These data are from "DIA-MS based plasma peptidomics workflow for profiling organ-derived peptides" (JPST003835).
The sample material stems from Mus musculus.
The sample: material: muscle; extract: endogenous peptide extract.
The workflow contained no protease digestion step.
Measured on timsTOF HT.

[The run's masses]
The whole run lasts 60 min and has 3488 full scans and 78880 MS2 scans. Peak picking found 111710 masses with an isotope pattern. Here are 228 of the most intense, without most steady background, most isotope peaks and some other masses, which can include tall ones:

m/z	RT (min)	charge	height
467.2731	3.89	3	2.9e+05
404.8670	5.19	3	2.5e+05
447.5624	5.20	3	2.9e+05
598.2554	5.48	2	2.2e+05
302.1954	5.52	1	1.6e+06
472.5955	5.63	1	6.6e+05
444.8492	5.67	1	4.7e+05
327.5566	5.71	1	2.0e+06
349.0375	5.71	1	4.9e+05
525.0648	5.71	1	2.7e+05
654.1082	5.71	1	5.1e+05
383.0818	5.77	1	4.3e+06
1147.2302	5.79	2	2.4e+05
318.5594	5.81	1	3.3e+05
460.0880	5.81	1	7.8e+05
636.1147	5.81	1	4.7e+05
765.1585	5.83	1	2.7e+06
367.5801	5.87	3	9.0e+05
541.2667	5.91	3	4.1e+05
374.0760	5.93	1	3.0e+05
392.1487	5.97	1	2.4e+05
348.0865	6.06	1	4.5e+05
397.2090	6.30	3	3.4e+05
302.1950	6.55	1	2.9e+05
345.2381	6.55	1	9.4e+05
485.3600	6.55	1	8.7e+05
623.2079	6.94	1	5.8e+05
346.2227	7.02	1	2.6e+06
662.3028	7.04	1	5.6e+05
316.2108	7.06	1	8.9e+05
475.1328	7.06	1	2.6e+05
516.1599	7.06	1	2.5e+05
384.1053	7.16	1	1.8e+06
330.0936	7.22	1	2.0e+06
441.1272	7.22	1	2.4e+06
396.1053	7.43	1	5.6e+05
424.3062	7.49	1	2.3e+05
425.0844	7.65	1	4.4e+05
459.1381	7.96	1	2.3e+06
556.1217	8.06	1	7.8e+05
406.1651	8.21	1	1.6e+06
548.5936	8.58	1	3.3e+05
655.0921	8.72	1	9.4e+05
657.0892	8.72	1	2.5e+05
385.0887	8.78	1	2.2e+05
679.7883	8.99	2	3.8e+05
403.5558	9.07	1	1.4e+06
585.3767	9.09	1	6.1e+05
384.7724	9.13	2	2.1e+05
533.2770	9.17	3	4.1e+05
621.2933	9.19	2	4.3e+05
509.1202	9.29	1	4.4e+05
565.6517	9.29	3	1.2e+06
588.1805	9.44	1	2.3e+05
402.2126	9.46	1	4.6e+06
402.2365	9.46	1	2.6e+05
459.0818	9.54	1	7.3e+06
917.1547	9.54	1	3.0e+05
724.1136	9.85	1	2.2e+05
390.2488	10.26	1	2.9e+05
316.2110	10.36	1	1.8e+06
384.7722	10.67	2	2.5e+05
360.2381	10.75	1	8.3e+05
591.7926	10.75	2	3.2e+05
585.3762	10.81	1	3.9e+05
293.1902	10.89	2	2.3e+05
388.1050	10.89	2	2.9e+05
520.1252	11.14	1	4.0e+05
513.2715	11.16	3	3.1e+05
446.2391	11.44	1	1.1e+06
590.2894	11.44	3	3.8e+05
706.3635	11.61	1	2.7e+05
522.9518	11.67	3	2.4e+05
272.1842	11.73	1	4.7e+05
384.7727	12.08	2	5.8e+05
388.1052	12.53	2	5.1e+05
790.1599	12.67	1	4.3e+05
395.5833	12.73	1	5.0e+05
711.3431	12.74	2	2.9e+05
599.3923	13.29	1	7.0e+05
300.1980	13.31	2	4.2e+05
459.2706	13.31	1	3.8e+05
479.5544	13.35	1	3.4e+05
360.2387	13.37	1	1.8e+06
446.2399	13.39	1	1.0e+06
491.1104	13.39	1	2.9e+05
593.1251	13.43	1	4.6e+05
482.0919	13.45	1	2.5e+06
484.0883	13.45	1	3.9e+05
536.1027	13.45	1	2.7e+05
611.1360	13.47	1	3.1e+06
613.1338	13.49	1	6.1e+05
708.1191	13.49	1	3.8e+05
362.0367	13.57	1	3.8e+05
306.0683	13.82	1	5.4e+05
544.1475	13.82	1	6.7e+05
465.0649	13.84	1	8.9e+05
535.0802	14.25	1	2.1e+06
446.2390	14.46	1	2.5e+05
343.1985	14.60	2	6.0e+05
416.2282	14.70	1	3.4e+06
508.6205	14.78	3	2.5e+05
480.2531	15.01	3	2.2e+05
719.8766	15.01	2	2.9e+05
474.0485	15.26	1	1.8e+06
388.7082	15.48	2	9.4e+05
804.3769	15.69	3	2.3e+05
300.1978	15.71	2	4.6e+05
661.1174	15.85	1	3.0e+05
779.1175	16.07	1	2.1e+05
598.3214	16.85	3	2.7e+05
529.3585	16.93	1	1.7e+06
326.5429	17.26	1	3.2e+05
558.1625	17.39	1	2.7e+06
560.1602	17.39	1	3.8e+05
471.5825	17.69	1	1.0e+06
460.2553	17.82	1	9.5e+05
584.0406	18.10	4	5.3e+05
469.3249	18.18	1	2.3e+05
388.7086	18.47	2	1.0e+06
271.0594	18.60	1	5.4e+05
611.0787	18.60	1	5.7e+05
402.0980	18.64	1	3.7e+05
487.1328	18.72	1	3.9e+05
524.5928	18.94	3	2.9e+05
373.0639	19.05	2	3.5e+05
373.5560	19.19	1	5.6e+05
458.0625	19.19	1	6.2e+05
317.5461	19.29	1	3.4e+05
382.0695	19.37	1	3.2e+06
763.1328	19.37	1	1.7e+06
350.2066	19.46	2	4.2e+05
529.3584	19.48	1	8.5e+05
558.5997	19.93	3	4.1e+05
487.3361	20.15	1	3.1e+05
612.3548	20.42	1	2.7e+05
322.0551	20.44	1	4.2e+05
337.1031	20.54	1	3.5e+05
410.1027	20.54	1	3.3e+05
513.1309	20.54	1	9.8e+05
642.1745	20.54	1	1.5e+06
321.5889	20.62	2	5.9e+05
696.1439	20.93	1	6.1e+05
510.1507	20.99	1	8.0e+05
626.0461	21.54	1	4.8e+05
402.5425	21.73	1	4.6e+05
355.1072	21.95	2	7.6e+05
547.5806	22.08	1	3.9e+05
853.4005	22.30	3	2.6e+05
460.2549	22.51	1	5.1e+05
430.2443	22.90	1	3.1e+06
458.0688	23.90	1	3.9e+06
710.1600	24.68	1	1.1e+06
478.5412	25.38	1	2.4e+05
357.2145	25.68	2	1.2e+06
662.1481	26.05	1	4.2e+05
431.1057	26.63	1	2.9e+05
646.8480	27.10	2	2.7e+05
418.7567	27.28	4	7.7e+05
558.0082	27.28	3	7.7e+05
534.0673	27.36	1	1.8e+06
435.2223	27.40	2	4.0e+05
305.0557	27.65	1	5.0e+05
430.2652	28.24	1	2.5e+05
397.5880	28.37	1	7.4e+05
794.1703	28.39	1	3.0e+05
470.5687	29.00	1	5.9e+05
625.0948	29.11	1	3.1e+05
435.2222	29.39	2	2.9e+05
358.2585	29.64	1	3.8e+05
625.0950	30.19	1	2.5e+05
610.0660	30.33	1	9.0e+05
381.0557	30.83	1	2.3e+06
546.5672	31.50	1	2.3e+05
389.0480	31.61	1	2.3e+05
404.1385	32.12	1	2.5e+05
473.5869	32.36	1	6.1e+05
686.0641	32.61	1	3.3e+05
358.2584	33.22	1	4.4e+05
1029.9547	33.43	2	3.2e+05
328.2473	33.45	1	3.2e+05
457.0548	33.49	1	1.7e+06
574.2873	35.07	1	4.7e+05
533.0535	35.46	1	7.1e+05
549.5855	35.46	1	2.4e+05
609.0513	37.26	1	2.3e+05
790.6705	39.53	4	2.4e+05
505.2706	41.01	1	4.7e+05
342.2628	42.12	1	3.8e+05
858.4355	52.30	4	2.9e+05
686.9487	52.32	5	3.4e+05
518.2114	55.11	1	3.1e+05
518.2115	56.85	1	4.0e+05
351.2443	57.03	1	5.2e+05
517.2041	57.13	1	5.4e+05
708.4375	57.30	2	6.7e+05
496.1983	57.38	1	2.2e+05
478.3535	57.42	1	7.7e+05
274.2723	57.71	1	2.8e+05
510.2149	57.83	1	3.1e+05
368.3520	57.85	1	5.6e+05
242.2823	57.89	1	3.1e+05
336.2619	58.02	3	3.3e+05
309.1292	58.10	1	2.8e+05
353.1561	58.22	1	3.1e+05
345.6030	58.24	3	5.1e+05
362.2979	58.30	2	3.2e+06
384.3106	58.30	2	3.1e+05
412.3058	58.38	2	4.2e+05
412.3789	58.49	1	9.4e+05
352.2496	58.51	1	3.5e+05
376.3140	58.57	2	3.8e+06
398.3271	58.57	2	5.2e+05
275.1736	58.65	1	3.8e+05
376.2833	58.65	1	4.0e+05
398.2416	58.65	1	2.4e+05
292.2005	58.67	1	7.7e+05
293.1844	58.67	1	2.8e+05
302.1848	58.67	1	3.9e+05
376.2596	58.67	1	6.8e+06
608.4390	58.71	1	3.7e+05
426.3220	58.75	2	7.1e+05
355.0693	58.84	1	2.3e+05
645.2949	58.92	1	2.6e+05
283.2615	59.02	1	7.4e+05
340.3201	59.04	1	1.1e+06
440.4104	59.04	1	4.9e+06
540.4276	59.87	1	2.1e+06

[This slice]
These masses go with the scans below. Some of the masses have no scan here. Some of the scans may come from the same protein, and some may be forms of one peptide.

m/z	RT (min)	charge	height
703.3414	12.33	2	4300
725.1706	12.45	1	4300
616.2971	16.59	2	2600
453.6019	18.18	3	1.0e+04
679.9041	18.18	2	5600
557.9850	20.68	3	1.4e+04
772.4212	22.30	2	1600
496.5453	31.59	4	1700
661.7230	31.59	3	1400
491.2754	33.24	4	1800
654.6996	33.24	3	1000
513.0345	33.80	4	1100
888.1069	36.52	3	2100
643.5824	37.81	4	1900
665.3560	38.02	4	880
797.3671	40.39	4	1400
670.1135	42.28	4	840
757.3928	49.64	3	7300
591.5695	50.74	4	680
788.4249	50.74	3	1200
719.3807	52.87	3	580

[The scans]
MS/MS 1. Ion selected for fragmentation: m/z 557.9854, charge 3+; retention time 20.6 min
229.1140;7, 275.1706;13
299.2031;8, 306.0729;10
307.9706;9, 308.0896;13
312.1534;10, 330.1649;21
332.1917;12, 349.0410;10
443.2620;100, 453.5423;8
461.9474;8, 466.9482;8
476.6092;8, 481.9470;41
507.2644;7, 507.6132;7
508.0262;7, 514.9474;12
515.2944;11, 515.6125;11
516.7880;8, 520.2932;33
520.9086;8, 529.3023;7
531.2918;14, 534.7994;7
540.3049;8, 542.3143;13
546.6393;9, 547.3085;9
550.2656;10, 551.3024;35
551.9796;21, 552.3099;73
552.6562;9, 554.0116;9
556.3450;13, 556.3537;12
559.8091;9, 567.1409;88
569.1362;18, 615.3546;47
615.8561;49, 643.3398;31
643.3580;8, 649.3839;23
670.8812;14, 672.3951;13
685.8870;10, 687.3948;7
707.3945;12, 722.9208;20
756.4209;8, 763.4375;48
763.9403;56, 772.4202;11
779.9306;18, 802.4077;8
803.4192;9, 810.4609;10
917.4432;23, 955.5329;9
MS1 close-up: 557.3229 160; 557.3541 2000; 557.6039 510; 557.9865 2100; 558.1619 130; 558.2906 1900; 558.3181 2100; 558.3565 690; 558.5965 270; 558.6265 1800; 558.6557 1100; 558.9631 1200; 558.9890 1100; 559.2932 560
Best candidate: LDTIKSNLDRALGKQ (0.99)
From: Isocitrate dehydrogenase [NADP], mitochondrial (Idh2, P54071)
Annotation: b8^2+ at 443.2620 | p-NH3^3+ at 552.3099 | b14^2+ iso1 at 763.9403 | y11^2+ iso1 at 615.8561 | b14^2+ at 763.4375 | y11^2+ at 615.3546 | y13^3+ at 481.9470 | y10^2+ at 551.3024 | y14^3+ at 520.2932 | b3 at 330.1649 | p-H2O^3+ at 551.9796 | y14^2+ at 779.9306 | b12^2+ at 670.8812 | y2 at 275.1706 | y3 at 332.1917 | b7 at 772.4202 | b3-H2O at 312.1534 | b2 at 229.1140

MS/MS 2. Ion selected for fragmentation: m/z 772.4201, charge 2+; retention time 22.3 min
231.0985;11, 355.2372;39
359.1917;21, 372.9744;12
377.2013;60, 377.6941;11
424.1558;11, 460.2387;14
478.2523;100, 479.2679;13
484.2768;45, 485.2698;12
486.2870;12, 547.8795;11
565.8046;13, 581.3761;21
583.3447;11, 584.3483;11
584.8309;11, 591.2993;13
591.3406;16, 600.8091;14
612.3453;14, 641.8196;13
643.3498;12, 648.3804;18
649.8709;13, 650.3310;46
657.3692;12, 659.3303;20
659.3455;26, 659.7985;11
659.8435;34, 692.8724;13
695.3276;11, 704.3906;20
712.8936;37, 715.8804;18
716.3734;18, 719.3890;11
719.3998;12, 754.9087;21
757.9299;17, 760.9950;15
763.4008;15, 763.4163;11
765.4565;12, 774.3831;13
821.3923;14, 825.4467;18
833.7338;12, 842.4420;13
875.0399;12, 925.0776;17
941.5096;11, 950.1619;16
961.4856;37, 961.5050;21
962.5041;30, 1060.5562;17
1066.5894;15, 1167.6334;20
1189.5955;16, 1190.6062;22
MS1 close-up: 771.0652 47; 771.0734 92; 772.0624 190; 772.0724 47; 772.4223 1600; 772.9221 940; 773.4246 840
Best candidate: LLQEVNQQLTKET (0.99)
From: Kinectin (Ktn1, Q61595)
Annotation: y4 at 478.2523 | y3 at 377.2013 | y11-H2O^2+ at 650.3310 | b4 at 484.2768 | b3 at 355.2372 | y8 at 961.4856 | b12^2+ at 712.8936 | y10 iso1 at 1190.6062 | y3-H2O at 359.1917 | b10 at 1167.6334 | y11^2+ at 659.3303 | b12-NH3^2+ at 704.3906 | y12^2+ at 715.8804 | b11^2+ at 648.3804 | b7 at 825.4467 | y9 at 1060.5562 | y5 at 591.3406 | y10 at 1189.5955 | b9 at 1066.5894 | y4-H2O at 460.2387 | y6 at 719.3890 | b5 at 583.3447 | p-H2O^2+ at 763.4163 | y2-H2O at 231.0985

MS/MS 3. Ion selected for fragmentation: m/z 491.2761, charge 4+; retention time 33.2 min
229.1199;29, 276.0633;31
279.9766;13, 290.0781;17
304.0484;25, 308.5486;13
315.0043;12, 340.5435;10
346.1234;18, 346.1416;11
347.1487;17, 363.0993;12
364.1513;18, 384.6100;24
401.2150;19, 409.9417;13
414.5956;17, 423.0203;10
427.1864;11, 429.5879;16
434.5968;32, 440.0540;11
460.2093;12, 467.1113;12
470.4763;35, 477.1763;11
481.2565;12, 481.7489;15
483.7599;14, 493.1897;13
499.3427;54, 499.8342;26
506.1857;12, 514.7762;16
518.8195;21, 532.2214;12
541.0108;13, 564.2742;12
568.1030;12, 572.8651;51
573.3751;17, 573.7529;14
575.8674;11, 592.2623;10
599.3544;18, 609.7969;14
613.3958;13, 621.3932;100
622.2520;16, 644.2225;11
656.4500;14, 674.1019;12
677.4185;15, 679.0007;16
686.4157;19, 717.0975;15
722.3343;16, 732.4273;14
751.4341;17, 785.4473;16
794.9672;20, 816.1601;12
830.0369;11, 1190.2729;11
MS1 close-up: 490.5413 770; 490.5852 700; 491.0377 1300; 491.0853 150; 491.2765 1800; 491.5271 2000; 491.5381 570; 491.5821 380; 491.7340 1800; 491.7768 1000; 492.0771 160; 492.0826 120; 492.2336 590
Best candidate: VEFSEEPFGVIVRRKLG (0.90)
From: Lysosomal alpha-glucosidase (Gaa, P70699)
Annotation: y11^2+ at 621.3932 | y9^2+ at 499.3427 | y10^2+ at 572.8651 | b2 at 229.1199 | int. PFGV at 401.2150 | int. SEE at 346.1234 | int. EFS at 364.1513 | y11^3+ at 414.5956 | y14-NH3^2+ at 785.4473 | int. EFSE at 493.1897 | int. EFS-H2O at 346.1416 | b5 at 592.2623

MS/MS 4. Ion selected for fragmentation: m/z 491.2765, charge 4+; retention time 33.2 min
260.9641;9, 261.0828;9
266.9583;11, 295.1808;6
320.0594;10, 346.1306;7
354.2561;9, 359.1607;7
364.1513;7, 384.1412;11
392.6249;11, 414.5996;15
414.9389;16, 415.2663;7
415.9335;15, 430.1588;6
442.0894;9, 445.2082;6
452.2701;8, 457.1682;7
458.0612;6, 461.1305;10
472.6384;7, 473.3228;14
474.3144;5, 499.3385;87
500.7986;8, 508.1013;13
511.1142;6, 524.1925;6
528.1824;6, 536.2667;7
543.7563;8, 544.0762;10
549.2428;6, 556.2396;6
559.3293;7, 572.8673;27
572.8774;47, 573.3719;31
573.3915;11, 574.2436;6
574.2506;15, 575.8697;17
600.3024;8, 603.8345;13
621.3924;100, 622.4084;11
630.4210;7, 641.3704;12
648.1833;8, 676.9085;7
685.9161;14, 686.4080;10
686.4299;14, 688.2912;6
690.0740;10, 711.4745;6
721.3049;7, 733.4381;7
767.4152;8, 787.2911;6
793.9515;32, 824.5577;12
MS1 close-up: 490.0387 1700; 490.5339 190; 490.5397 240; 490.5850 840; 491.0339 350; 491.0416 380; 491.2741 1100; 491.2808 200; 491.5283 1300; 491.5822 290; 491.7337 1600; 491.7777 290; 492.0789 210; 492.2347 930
Same precursor as scan 3 and at about the same time. The peaks in common include that scan's y9^2+, y10^2+, y11^2+ and y11^3+.
Best candidate: VEFSEEPFGVIVRRKLG (0.90)
From: Lysosomal alpha-glucosidase (Gaa, P70699)
Annotation: y11^2+ at 621.3924 | y9^2+ at 499.3385 | y14^2+ at 793.9515 | y10^2+ iso1 at 573.3719 | y10^2+ at 572.8673 | b5-H2O at 574.2506 | y11^3+ at 414.5996 | y4 at 473.3228 | y12^2+ at 685.9161 | y7-NH3 at 824.5577 | y12-H2O^2+ at 676.9085 | int. EFS at 364.1513 | b6 at 721.3049 | y6-NH3 at 711.4745 | b4-H2O at 445.2082

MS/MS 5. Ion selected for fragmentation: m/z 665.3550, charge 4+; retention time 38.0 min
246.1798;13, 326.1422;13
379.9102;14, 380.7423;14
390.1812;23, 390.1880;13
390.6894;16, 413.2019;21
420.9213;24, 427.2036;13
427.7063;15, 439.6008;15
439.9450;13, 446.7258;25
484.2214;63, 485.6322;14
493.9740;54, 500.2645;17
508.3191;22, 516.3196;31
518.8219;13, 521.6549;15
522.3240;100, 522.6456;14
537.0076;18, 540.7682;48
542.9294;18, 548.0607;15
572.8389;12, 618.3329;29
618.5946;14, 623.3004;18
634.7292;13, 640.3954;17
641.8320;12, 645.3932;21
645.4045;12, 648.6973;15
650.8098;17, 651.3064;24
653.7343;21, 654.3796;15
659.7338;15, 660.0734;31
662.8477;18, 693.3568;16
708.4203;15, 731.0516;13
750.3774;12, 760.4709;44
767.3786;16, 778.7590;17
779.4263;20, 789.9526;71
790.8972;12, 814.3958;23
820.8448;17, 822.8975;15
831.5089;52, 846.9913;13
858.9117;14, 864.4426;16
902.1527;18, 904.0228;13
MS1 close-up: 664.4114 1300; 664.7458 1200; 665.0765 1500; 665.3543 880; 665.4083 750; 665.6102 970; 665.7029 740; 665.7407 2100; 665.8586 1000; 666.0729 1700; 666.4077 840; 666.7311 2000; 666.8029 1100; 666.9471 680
Best candidate: STHYNLHNLYGLTEAIASSRALVK (0.99)
From: Lysosomal alpha-glucosidase (Gaa, P70699)
Annotation: y15^2+ at 789.9526 | b8^2+ at 484.2214 | y8 at 831.5089 | b9^2+ at 540.7682 | y7 at 760.4709 | b11^2+ iso1 at 651.3064 | y10^2+ at 508.3191 | b11^2+ at 650.8098 | b21^3+ at 767.3786 | y14^2+ at 708.4203 | y7^2+ at 380.7423 | y2 at 246.1798 | b3 at 326.1422 | b7^2+ at 427.2036 | y11^2+ at 572.8389

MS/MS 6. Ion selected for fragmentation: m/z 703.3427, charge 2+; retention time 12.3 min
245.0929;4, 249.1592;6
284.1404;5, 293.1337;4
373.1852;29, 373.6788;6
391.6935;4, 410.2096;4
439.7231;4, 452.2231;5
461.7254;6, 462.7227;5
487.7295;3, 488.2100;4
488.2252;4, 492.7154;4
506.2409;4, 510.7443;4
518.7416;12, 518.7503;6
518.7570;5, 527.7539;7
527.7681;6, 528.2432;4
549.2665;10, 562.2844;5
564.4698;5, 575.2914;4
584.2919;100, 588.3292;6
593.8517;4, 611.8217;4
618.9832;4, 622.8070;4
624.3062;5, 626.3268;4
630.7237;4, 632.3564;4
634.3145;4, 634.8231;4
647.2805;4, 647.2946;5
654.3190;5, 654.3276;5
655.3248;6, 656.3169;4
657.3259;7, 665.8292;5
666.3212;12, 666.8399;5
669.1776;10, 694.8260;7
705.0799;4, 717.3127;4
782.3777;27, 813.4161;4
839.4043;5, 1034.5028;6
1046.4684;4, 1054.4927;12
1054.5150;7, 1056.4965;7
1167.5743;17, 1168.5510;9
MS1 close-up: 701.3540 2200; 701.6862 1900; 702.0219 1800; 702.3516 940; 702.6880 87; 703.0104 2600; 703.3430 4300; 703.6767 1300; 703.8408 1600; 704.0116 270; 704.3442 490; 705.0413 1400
Best candidate: RDTPPSQGTNLYG (0.99)
From: Lysosomal alpha-glucosidase (Gaa, P70699)
Annotation: b11^2+ at 584.2919 | b3 at 373.1852 | b7 at 782.3777 | b11 at 1167.5743 | b10-H2O^2+ at 518.7416 | b10 at 1054.4927 | y5-H2O at 549.2665 | b10^2+ at 527.7539 | p-NH3^2+ at 694.8260 | b9-H2O^2+ at 461.7254 | b6 at 654.3190 | b8 at 839.4043 | b12^2+ at 665.8292 | b4-H2O at 452.2231 | y6 at 624.3062 | b7^2+ at 391.6935 | b11-H2O^2+ at 575.2914 | a6 at 626.3268

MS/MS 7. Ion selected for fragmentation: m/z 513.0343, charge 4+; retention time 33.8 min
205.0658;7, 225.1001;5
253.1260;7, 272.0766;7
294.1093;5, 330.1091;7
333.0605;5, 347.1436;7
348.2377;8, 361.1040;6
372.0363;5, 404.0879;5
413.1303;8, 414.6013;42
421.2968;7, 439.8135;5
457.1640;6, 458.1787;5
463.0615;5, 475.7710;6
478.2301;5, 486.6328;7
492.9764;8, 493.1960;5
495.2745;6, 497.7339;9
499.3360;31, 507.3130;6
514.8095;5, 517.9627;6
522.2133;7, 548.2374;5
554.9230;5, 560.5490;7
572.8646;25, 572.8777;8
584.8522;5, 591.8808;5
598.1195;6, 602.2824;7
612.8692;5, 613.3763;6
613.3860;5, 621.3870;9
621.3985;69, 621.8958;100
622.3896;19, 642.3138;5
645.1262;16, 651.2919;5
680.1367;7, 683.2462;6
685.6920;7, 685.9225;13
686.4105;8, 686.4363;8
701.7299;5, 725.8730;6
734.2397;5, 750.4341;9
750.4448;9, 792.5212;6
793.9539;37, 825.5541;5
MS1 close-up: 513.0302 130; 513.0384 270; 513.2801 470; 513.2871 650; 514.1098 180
Against scan 4, this peptide measures about 87.03 Da heavier. Shared peaks include scan 4's y9^2+, y10^2+, y11^2+, y11^3+, y12^2+ and y14^2+.
Best candidate: SVEFSEEPFGVIVRRKLG (0.90)
From: Lysosomal alpha-glucosidase (Gaa, P70699)
Annotation: y11^2+ iso1 at 621.8958 | y11^2+ at 621.3985 | y11^3+ at 414.6013 | y14^2+ at 793.9539 | y9^2+ at 499.3360 | y10^2+ at 572.8646 | y12^2+ at 685.9225 | y13^2+ at 750.4341 | y7^2+ at 421.2968 | int. PFGVIV at 613.3763 | int. EFSE at 493.1960

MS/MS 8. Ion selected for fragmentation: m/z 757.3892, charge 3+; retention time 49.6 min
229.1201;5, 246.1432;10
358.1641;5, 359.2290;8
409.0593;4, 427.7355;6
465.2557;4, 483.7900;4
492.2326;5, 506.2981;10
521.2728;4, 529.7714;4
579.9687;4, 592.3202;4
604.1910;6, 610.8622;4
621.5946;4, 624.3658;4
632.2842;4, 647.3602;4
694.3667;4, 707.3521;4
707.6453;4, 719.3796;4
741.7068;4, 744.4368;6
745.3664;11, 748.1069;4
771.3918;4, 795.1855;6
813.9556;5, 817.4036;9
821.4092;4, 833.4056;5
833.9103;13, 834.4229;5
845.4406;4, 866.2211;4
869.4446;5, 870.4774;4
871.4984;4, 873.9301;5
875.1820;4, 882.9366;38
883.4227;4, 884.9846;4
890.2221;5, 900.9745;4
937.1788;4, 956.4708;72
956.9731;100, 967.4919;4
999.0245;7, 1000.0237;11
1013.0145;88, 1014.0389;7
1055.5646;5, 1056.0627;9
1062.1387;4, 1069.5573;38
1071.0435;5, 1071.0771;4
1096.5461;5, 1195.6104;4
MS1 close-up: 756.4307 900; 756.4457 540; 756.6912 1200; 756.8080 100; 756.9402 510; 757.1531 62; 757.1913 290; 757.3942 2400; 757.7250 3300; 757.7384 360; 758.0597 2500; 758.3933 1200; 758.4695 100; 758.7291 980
Best candidate: SHPFYLALEDGGLAHGVFLLN (0.99)
From: Lysosomal alpha-glucosidase (Gaa, P70699)
Annotation: b18^2+ iso1 at 956.9731 | b19^2+ at 1013.0145 | b18^2+ at 956.4708 | b17^2+ at 882.9366 | b20^2+ at 1069.5573 | b6 at 745.3664 | y4 at 506.2981 | y2 at 246.1432 | y3 at 359.2290 | b16^2+ at 833.4056 | y2-NH3 at 229.1201 | b17-H2O^2+ at 873.9301 | y12-NH3 at 1195.6104 | y8 at 870.4774 | b9^2+ at 529.7714 | y14-NH3^2+ at 719.3796 | int. PFYL at 521.2728 | b5 at 632.2842

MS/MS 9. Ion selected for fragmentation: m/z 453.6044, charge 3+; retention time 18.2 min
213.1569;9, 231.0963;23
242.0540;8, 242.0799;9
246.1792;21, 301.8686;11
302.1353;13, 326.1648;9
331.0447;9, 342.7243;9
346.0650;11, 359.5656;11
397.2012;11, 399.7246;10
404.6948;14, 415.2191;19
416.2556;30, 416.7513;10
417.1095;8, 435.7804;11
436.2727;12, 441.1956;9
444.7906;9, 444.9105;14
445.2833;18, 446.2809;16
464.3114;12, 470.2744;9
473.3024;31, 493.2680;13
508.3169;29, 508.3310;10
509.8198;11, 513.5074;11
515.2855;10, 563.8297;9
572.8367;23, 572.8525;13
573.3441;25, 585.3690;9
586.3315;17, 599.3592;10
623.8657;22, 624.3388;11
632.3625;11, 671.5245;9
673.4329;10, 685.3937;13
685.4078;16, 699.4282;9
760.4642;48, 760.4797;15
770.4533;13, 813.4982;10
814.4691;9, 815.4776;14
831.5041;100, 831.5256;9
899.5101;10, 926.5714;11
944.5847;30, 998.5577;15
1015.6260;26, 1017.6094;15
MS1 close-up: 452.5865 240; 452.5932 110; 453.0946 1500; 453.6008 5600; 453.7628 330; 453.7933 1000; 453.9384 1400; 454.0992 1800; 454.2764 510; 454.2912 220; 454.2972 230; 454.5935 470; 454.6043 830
Relative to scan 5, the neutral mass is about 1299.60 Da lighter. The peaks in common include that scan's y2, y7, y8, y10^2+ and y11^2+.
Best candidate: LTEAIASSRALVK (0.99)
From: Lysosomal alpha-glucosidase (Gaa, P70699)
Annotation: y8 at 831.5041 | y7 at 760.4642 | y8^2+ at 416.2556 | y9 at 944.5847 | y10^2+ at 508.3169 | y10 at 1015.6260 | y11^2+ at 572.8367 | y2 at 246.1792 | b4 at 415.2191 | int. TEA at 302.1353 | y9-H2O at 926.5714 | b4-H2O at 397.2012 | y8-H2O at 813.4982 | y6 at 673.4329 | y8-NH3 at 814.4691 | y11-H2O^2+ at 563.8297

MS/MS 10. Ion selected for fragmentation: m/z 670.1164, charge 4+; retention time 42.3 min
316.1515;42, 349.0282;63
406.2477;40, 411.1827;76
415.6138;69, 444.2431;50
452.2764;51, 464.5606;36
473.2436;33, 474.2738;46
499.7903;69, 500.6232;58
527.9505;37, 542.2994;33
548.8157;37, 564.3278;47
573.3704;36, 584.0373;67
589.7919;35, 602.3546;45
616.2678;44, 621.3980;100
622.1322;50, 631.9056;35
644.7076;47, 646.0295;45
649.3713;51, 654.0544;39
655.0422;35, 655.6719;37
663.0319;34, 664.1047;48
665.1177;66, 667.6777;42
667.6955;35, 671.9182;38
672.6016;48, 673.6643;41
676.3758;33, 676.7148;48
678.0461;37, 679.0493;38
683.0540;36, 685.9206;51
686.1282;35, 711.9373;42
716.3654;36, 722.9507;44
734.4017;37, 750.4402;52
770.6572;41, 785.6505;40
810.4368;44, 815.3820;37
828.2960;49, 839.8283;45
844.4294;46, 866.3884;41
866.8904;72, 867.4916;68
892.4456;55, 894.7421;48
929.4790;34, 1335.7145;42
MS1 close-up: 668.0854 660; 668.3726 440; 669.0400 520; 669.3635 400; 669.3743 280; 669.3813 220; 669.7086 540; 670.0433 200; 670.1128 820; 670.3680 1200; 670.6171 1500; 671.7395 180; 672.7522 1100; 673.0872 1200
Relative to scan 7, this peptide measures about 628.33 Da heavier. Shared peaks include scan 7's y11^2+, y12^2+ and y13^2+.
Best candidate: APSPLYSVEFSEEPFGVIVRRKLG (0.60)
From: Lysosomal alpha-glucosidase (Gaa, P70699), if the peptide is right
Annotation: y11^2+ at 621.3980 | y15^2+ at 867.4916 | y13^2+ at 750.4402 | y12^2+ at 685.9206 | b7 at 716.3654

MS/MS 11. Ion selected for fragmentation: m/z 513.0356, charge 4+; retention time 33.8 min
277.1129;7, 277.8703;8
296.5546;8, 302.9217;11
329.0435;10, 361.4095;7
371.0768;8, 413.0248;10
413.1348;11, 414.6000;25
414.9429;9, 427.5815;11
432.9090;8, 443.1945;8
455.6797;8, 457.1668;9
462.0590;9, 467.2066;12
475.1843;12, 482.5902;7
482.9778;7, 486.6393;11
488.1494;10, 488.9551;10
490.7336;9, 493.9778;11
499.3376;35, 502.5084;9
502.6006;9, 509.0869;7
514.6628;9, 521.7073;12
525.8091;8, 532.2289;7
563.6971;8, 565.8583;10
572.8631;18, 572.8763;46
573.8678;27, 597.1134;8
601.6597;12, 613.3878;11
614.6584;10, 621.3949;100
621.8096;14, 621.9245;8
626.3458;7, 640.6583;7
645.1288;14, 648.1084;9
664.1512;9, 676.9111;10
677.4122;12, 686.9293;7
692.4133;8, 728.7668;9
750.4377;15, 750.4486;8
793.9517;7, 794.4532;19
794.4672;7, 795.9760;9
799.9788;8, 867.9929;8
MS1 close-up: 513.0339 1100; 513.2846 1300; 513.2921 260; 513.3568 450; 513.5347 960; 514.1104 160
Same precursor as scan 7 and at about the same time. Shared peaks include scan 7's y9^2+, y10^2+, y11^2+, y11^3+, y13^2+ and y14^2+.
Best candidate: SVEFSEEPFGVIVRRKLG (0.90)
From: Lysosomal alpha-glucosidase (Gaa, P70699)
Annotation: y11^2+ at 621.3949 | y9^2+ at 499.3376 | y11^3+ at 414.6000 | y10^2+ at 572.8631 | y13^2+ at 750.4377 | y12-NH3^2+ at 677.4122 | y12-H2O^2+ at 676.9111 | y14^2+ at 793.9517

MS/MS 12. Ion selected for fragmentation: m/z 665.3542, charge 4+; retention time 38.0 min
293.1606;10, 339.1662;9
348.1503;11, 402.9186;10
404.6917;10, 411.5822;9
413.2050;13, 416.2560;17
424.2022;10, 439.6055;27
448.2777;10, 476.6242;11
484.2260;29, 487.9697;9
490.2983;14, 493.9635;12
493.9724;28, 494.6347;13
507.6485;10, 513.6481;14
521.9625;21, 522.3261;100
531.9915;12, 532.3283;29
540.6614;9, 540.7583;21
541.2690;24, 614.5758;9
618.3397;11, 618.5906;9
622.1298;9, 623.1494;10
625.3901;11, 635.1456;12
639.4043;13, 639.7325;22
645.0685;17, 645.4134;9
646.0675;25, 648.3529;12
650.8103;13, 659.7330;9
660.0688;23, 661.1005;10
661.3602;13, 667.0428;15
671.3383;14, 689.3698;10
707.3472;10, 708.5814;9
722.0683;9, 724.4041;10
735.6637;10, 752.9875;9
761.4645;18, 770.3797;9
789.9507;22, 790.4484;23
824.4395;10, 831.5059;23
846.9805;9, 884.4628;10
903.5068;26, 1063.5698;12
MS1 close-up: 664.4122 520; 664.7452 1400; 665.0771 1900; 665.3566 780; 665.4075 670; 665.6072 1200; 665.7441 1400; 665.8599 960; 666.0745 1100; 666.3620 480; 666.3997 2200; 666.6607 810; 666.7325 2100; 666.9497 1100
Same precursor as scan 5 and at about the same time. Recurring here: that scan's b8^2+, b9^2+, b11^2+, y8 and y15^2+.
Best candidate: STHYNLHNLYGLTEAIASSRALVK (0.90)
From: Lysosomal alpha-glucosidase (Gaa, P70699)
Annotation: b8^2+ at 484.2260 | y17^2+ at 903.5068 | y8 at 831.5059 | y15^2+ iso1 at 790.4484 | y15^2+ at 789.9507 | b9^2+ at 540.7583 | y8^2+ at 416.2560 | b11^2+ at 650.8103 | y18^3+ at 648.3529 | y22^4+ at 618.3397 | b12^2+ at 707.3472 | p-NH3^4+ at 661.1005 | y22^4+ iso1 at 618.5906

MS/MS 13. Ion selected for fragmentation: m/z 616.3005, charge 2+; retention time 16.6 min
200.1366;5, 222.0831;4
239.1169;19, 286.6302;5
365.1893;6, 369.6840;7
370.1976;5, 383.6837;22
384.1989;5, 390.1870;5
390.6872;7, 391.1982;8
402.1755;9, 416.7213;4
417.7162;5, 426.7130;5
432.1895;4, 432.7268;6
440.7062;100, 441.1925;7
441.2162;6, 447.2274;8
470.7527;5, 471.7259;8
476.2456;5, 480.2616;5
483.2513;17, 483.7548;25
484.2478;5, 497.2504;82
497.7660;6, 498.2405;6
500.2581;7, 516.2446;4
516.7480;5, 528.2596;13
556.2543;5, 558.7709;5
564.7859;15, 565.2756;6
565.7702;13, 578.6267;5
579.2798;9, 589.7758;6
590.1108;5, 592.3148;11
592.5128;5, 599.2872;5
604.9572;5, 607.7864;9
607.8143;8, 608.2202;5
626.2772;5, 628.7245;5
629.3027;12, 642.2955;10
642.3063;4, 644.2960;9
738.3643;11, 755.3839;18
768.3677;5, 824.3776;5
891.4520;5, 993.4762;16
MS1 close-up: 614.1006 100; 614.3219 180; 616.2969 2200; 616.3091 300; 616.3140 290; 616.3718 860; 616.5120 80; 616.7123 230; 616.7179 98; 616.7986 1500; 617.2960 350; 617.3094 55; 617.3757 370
Best candidate: THYNLHNLYG (0.99)
From: Lysosomal alpha-glucosidase (Gaa, P70699)
Annotation: b7^2+ at 440.7062 | b8^2+ at 497.2504 | b6^2+ at 383.6837 | b8 at 993.4762 | y9^2+ at 565.7702 | b5 at 629.3027 | p-NH3^2+ at 607.7864 | b3 at 402.1755 | int. YNL at 391.1982 | int. NLH at 365.1893 | b7-NH3^2+ at 432.1895

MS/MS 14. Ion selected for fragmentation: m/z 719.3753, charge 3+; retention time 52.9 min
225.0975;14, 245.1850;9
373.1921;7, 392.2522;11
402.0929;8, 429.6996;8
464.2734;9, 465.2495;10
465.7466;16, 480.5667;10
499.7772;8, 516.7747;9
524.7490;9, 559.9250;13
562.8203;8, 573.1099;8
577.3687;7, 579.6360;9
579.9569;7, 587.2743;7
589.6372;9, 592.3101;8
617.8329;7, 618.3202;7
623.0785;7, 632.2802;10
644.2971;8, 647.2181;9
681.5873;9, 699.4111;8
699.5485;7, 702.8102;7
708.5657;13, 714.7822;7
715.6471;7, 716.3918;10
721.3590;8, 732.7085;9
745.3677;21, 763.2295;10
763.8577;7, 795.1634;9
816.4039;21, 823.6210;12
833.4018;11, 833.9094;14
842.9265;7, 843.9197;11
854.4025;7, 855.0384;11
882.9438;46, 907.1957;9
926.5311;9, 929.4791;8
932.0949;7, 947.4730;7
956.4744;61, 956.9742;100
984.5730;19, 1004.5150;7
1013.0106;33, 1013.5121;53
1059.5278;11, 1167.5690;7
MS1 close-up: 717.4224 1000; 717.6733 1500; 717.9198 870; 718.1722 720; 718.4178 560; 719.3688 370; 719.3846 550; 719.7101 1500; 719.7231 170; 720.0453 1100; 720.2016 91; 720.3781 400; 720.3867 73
Relative to scan 8, the neutral mass is about 114.04 Da lighter. The peaks in common include scan 8's b5, b6, b16^2+, b17^2+, b18^2+ and b19^2+. Moved by the same mass: that scan's y3 to 245.1850 (y2 here), y4 to 392.2522 (y3 here).
Best candidate: SHPFYLALEDGGLAHGVFLL (0.99)
From: Lysosomal alpha-glucosidase (Gaa, P70699)
Annotation: b18^2+ iso1 at 956.9742 | b18^2+ at 956.4744 | b19^2+ iso1 at 1013.5121 | b17^2+ at 882.9438 | b19^2+ at 1013.0106 | b7 at 816.4039 | b6 at 745.3677 | b16^2+ iso1 at 833.9094 | b2 at 225.0975 | b16^2+ at 833.4018 | y3 at 392.2522 | b8^2+ at 465.2495 | b5 at 632.2802 | y2 at 245.1850 | y9 at 926.5311 | b8 at 929.4791 | b12^2+ at 644.2971 | int. PFYLA at 592.3101 | b10^2+ at 587.2743 | b6^2+ at 373.1921 | b18-H2O^2+ at 947.4730

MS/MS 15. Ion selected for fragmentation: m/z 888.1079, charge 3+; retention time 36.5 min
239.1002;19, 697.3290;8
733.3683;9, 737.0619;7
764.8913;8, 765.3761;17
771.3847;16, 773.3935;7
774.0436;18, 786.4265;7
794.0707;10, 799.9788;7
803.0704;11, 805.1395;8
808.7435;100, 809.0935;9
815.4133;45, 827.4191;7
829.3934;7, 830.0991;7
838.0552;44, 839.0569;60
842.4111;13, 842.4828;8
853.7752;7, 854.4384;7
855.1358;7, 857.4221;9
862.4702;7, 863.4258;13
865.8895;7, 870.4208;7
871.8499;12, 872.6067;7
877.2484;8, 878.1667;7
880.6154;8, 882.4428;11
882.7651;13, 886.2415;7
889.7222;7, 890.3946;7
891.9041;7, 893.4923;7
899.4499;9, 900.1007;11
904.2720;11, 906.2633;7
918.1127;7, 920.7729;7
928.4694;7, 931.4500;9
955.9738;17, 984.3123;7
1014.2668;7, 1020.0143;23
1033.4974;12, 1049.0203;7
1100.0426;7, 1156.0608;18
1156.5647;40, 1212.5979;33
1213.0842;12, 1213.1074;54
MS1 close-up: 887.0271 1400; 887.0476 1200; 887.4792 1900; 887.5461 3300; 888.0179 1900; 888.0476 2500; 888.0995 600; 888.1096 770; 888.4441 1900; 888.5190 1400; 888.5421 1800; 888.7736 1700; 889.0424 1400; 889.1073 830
Against scan 6, the neutral mass is about 1256.63 Da heavier. Moved by the same mass, divided by the ion's charge: that scan's b7^2+ to 1020.0143 (b17^2+ here), b10^2+ to 1156.0608 (b20^2+ here), b11^2+ to 1212.5979 (b21^2+ here).
Best candidate: TDWARITLWNRDTPPSQGTNLYG (0.90)
From: Lysosomal alpha-glucosidase (Gaa, P70699)
Annotation: b21^2+ iso1 at 1213.1074 | b13^2+ at 815.4133 | b20^2+ iso1 at 1156.5647 | b21^2+ at 1212.5979 | b17^2+ at 1020.0143 | y2 at 239.1002 | b20^2+ at 1156.0608 | b16^2+ at 955.9738 | y10 at 1033.4974 | p-NH3^3+ at 882.4428 | b12^2+ at 764.8913 | b7-NH3 at 827.4191

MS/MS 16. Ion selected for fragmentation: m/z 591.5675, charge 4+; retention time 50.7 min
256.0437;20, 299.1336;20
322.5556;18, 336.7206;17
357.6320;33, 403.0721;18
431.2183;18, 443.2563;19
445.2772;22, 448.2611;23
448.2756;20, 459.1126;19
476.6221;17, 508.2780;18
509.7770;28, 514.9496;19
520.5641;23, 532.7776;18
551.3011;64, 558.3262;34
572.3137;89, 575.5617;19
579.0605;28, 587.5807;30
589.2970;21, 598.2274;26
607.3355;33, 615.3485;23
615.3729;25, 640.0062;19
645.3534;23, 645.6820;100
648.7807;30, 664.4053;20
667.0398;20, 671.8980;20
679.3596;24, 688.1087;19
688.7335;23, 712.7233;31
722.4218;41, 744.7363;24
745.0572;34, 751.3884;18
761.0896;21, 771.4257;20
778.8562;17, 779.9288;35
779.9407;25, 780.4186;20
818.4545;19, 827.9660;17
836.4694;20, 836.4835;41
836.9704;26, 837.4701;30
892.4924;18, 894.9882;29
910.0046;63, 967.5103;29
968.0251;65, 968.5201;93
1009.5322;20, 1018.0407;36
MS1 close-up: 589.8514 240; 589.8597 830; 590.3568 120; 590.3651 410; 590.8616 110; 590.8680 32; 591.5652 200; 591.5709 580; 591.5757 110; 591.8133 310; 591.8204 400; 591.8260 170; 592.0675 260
Against scan 1, the neutral mass is about 691.31 Da heavier. The peaks in common include that scan's y10^2+, y11^2+ and y14^2+.
Best candidate: LNTTDFLDTIKSNLDRALGKQ (0.99)
From: Isocitrate dehydrogenase [NADP], mitochondrial (Idh2, P54071)
Annotation: y10^2+ at 551.3011 | y16^2+ at 910.0046 | y13^2+ at 722.4218 | y18^2+ at 1018.0407 | y14^2+ at 779.9288 | y19^3+ at 712.7233 | y15^2+ iso2 at 837.4701 | y17^2+ at 967.5103 | y15^2+ iso1 at 836.9704 | y12^3+ at 448.2611 | y11^2+ at 615.3485 | y17^3+ at 645.3534 | y4 at 445.2772 | y12^2+ at 671.8980 | y18-NH3^2+ at 1009.5322 | y15^2+ at 836.4694 | y14-NH3^2+ at 771.4257 | int. IKSN at 443.2563 | y15-NH3^2+ at 827.9660

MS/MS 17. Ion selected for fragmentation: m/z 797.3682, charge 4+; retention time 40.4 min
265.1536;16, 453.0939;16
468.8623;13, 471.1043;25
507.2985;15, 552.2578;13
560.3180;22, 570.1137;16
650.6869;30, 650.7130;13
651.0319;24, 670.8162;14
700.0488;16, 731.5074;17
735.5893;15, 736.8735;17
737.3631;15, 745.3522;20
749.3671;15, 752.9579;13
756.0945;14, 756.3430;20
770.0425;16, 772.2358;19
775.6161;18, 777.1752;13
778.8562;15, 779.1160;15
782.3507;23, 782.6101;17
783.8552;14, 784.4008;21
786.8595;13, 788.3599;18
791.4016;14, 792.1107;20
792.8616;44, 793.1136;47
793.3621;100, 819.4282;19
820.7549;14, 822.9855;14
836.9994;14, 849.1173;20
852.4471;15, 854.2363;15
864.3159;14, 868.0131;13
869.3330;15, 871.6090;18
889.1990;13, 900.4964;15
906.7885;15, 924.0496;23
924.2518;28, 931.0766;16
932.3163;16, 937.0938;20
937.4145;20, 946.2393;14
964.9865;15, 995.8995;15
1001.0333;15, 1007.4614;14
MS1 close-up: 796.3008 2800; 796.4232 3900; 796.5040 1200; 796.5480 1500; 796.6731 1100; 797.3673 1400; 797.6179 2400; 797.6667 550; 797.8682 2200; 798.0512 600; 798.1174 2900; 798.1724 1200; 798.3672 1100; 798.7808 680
Best candidate: unidentified

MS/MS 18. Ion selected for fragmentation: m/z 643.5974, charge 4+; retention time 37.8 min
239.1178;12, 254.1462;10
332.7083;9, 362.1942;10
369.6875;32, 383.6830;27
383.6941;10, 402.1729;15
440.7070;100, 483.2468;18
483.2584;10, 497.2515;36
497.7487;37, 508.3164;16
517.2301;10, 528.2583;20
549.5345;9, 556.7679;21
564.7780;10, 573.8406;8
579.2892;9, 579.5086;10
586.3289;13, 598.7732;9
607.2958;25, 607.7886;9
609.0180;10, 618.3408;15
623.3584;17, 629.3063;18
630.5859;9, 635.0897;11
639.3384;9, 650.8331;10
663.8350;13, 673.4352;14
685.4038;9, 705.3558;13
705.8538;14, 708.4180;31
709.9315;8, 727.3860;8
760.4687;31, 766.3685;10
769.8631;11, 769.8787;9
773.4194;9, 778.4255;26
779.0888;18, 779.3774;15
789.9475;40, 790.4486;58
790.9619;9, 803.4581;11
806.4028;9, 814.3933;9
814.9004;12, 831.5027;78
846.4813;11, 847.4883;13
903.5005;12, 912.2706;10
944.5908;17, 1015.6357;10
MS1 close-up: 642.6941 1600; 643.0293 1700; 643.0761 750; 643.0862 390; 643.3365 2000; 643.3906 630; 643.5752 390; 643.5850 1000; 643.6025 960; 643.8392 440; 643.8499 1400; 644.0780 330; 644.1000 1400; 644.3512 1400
Relative to scan 12, the neutral mass is about 87.03 Da lighter. The peaks in common include scan 12's y8, y15^2+, y17^2+ and y22^4+. Moved by the same mass, divided by the ion's charge: scan 12's b8^2+ to 440.7070 (b7^2+ here), b9^2+ to 497.2515 (b8^2+ here), b11^2+ to 607.2958 (b10^2+ here), b12^2+ to 663.8350 (b11^2+ here).
Best candidate: THYNLHNLYGLTEAIASSRALVK (0.99)
From: Lysosomal alpha-glucosidase (Gaa, P70699)
Annotation: b7^2+ at 440.7070 | y8 at 831.5027 | y15^2+ iso1 at 790.4486 | y15^2+ at 789.9475 | b8^2+ iso1 at 497.7487 | b8^2+ at 497.2515 | y7 at 760.4687 | y14^2+ at 708.4180 | b6^2+ at 383.6830 | y21^3+ at 778.4255 | b10^2+ at 607.2958 | int. HYNL at 528.2583 | b5 at 629.3063 | y12^2+ at 623.3584 | y9 at 944.5908 | y10^2+ at 508.3164 | b3 at 402.1729 | y22^4+ at 618.3408 | y6 at 673.4352 | b12-NH3^2+ at 705.8538 | b12-H2O^2+ at 705.3558 | b11^2+ at 663.8350 | y17^2+ at 903.5005 | b14^2+ iso1 at 814.9004 | b2 at 239.1178 | y16^2+ at 846.4813 | b6 at 766.3685 | y10 at 1015.6357 | b10-NH3^2+ at 598.7732 | b14^2+ at 814.3933 | p-NH3^4+ at 639.3384 | b13-H2O^2+ at 769.8787

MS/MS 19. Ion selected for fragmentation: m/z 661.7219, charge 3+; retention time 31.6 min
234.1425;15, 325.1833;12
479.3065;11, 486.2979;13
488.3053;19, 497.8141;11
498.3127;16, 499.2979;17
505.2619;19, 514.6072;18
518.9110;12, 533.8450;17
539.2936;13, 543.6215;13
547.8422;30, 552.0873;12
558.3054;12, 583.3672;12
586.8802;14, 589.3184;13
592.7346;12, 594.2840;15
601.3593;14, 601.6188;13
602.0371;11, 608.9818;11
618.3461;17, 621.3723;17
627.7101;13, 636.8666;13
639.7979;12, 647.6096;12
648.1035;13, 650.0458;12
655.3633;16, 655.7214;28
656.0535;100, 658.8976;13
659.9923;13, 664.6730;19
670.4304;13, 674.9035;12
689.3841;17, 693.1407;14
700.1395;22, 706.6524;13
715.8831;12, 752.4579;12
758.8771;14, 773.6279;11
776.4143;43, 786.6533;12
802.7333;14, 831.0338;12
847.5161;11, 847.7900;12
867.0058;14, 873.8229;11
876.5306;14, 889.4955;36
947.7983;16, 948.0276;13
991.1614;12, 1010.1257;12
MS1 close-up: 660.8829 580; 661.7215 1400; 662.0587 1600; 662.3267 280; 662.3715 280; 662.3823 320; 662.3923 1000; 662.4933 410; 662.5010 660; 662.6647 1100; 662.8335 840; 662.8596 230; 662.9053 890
Best candidate: QTLRPGVKLTLSALVDGKS (0.90)
From: Non-selective voltage-gated ion channel VDAC2 (Vdac2, Q60930)
Annotation: p-NH3^3+ at 656.0535 | y8 at 776.4143 | y9 at 889.4955 | b10^2+ at 547.8422 | p-H2O^3+ at 655.7214 | b9-H2O^2+ at 488.3053 | y5 at 505.2619 | y6 at 618.3461 | y7 at 689.3841 | b4 at 499.2979 | y2 at 234.1425 | b17-NH3^2+ at 867.0058 | b3-H2O at 325.1833 | b13-NH3^2+ at 674.9035

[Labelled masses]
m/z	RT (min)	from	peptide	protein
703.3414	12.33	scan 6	RDTPPSQGTNLYG	Gaa
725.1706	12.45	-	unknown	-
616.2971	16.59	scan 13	THYNLHNLYG	Gaa
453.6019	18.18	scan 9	LTEAIASSRALVK	Gaa
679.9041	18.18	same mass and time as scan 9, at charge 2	LTEAIASSRALVK	Gaa
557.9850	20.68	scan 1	LDTIKSNLDRALGKQ	Idh2
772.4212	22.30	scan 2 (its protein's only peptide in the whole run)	LLQEVNQQLTKET	Ktn1 (rests on one peptide)
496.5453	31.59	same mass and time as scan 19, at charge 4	QTLRPGVKLTLSALVDGKS	Vdac2
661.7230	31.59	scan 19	QTLRPGVKLTLSALVDGKS	Vdac2
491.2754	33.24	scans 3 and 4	VEFSEEPFGVIVRRKLG	Gaa
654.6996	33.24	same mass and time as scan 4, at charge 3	VEFSEEPFGVIVRRKLG	Gaa
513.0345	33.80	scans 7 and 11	SVEFSEEPFGVIVRRKLG	Gaa
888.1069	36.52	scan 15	TDWARITLWNRDTPPSQGTNLYG	Gaa
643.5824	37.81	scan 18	THYNLHNLYGLTEAIASSRALVK	Gaa
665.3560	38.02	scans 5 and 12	STHYNLHNLYGLTEAIASSRALVK	Gaa
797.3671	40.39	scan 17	unknown	-
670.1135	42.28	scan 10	APSPLYSVEFSEEPFGVIVRRKLG (uncertain)	Gaa, if the peptide is right
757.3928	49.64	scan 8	SHPFYLALEDGGLAHGVFLLN	Gaa
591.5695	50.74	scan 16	LNTTDFLDTIKSNLDRALGKQ	Idh2
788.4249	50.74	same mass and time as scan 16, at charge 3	LNTTDFLDTIKSNLDRALGKQ	Idh2
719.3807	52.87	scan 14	SHPFYLALEDGGLAHGVFLL	Gaa

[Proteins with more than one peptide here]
- Scans 1 and 16: 2 peptides of Isocitrate dehydrogenase [NADP], mitochondrial (Idh2, P54071). These scans cover residues 432-452 of its 452 residues.
- Scans 3, 4, 5, 6, 7, 8, 9, 11, 12, 13, 14, 15 and 18: 10 peptides of Lysosomal alpha-glucosidase (Gaa, P70699). These scans cover residues 210-227, 271-314 and 566-589 of its 953 residues. Scan 10 may belong here too.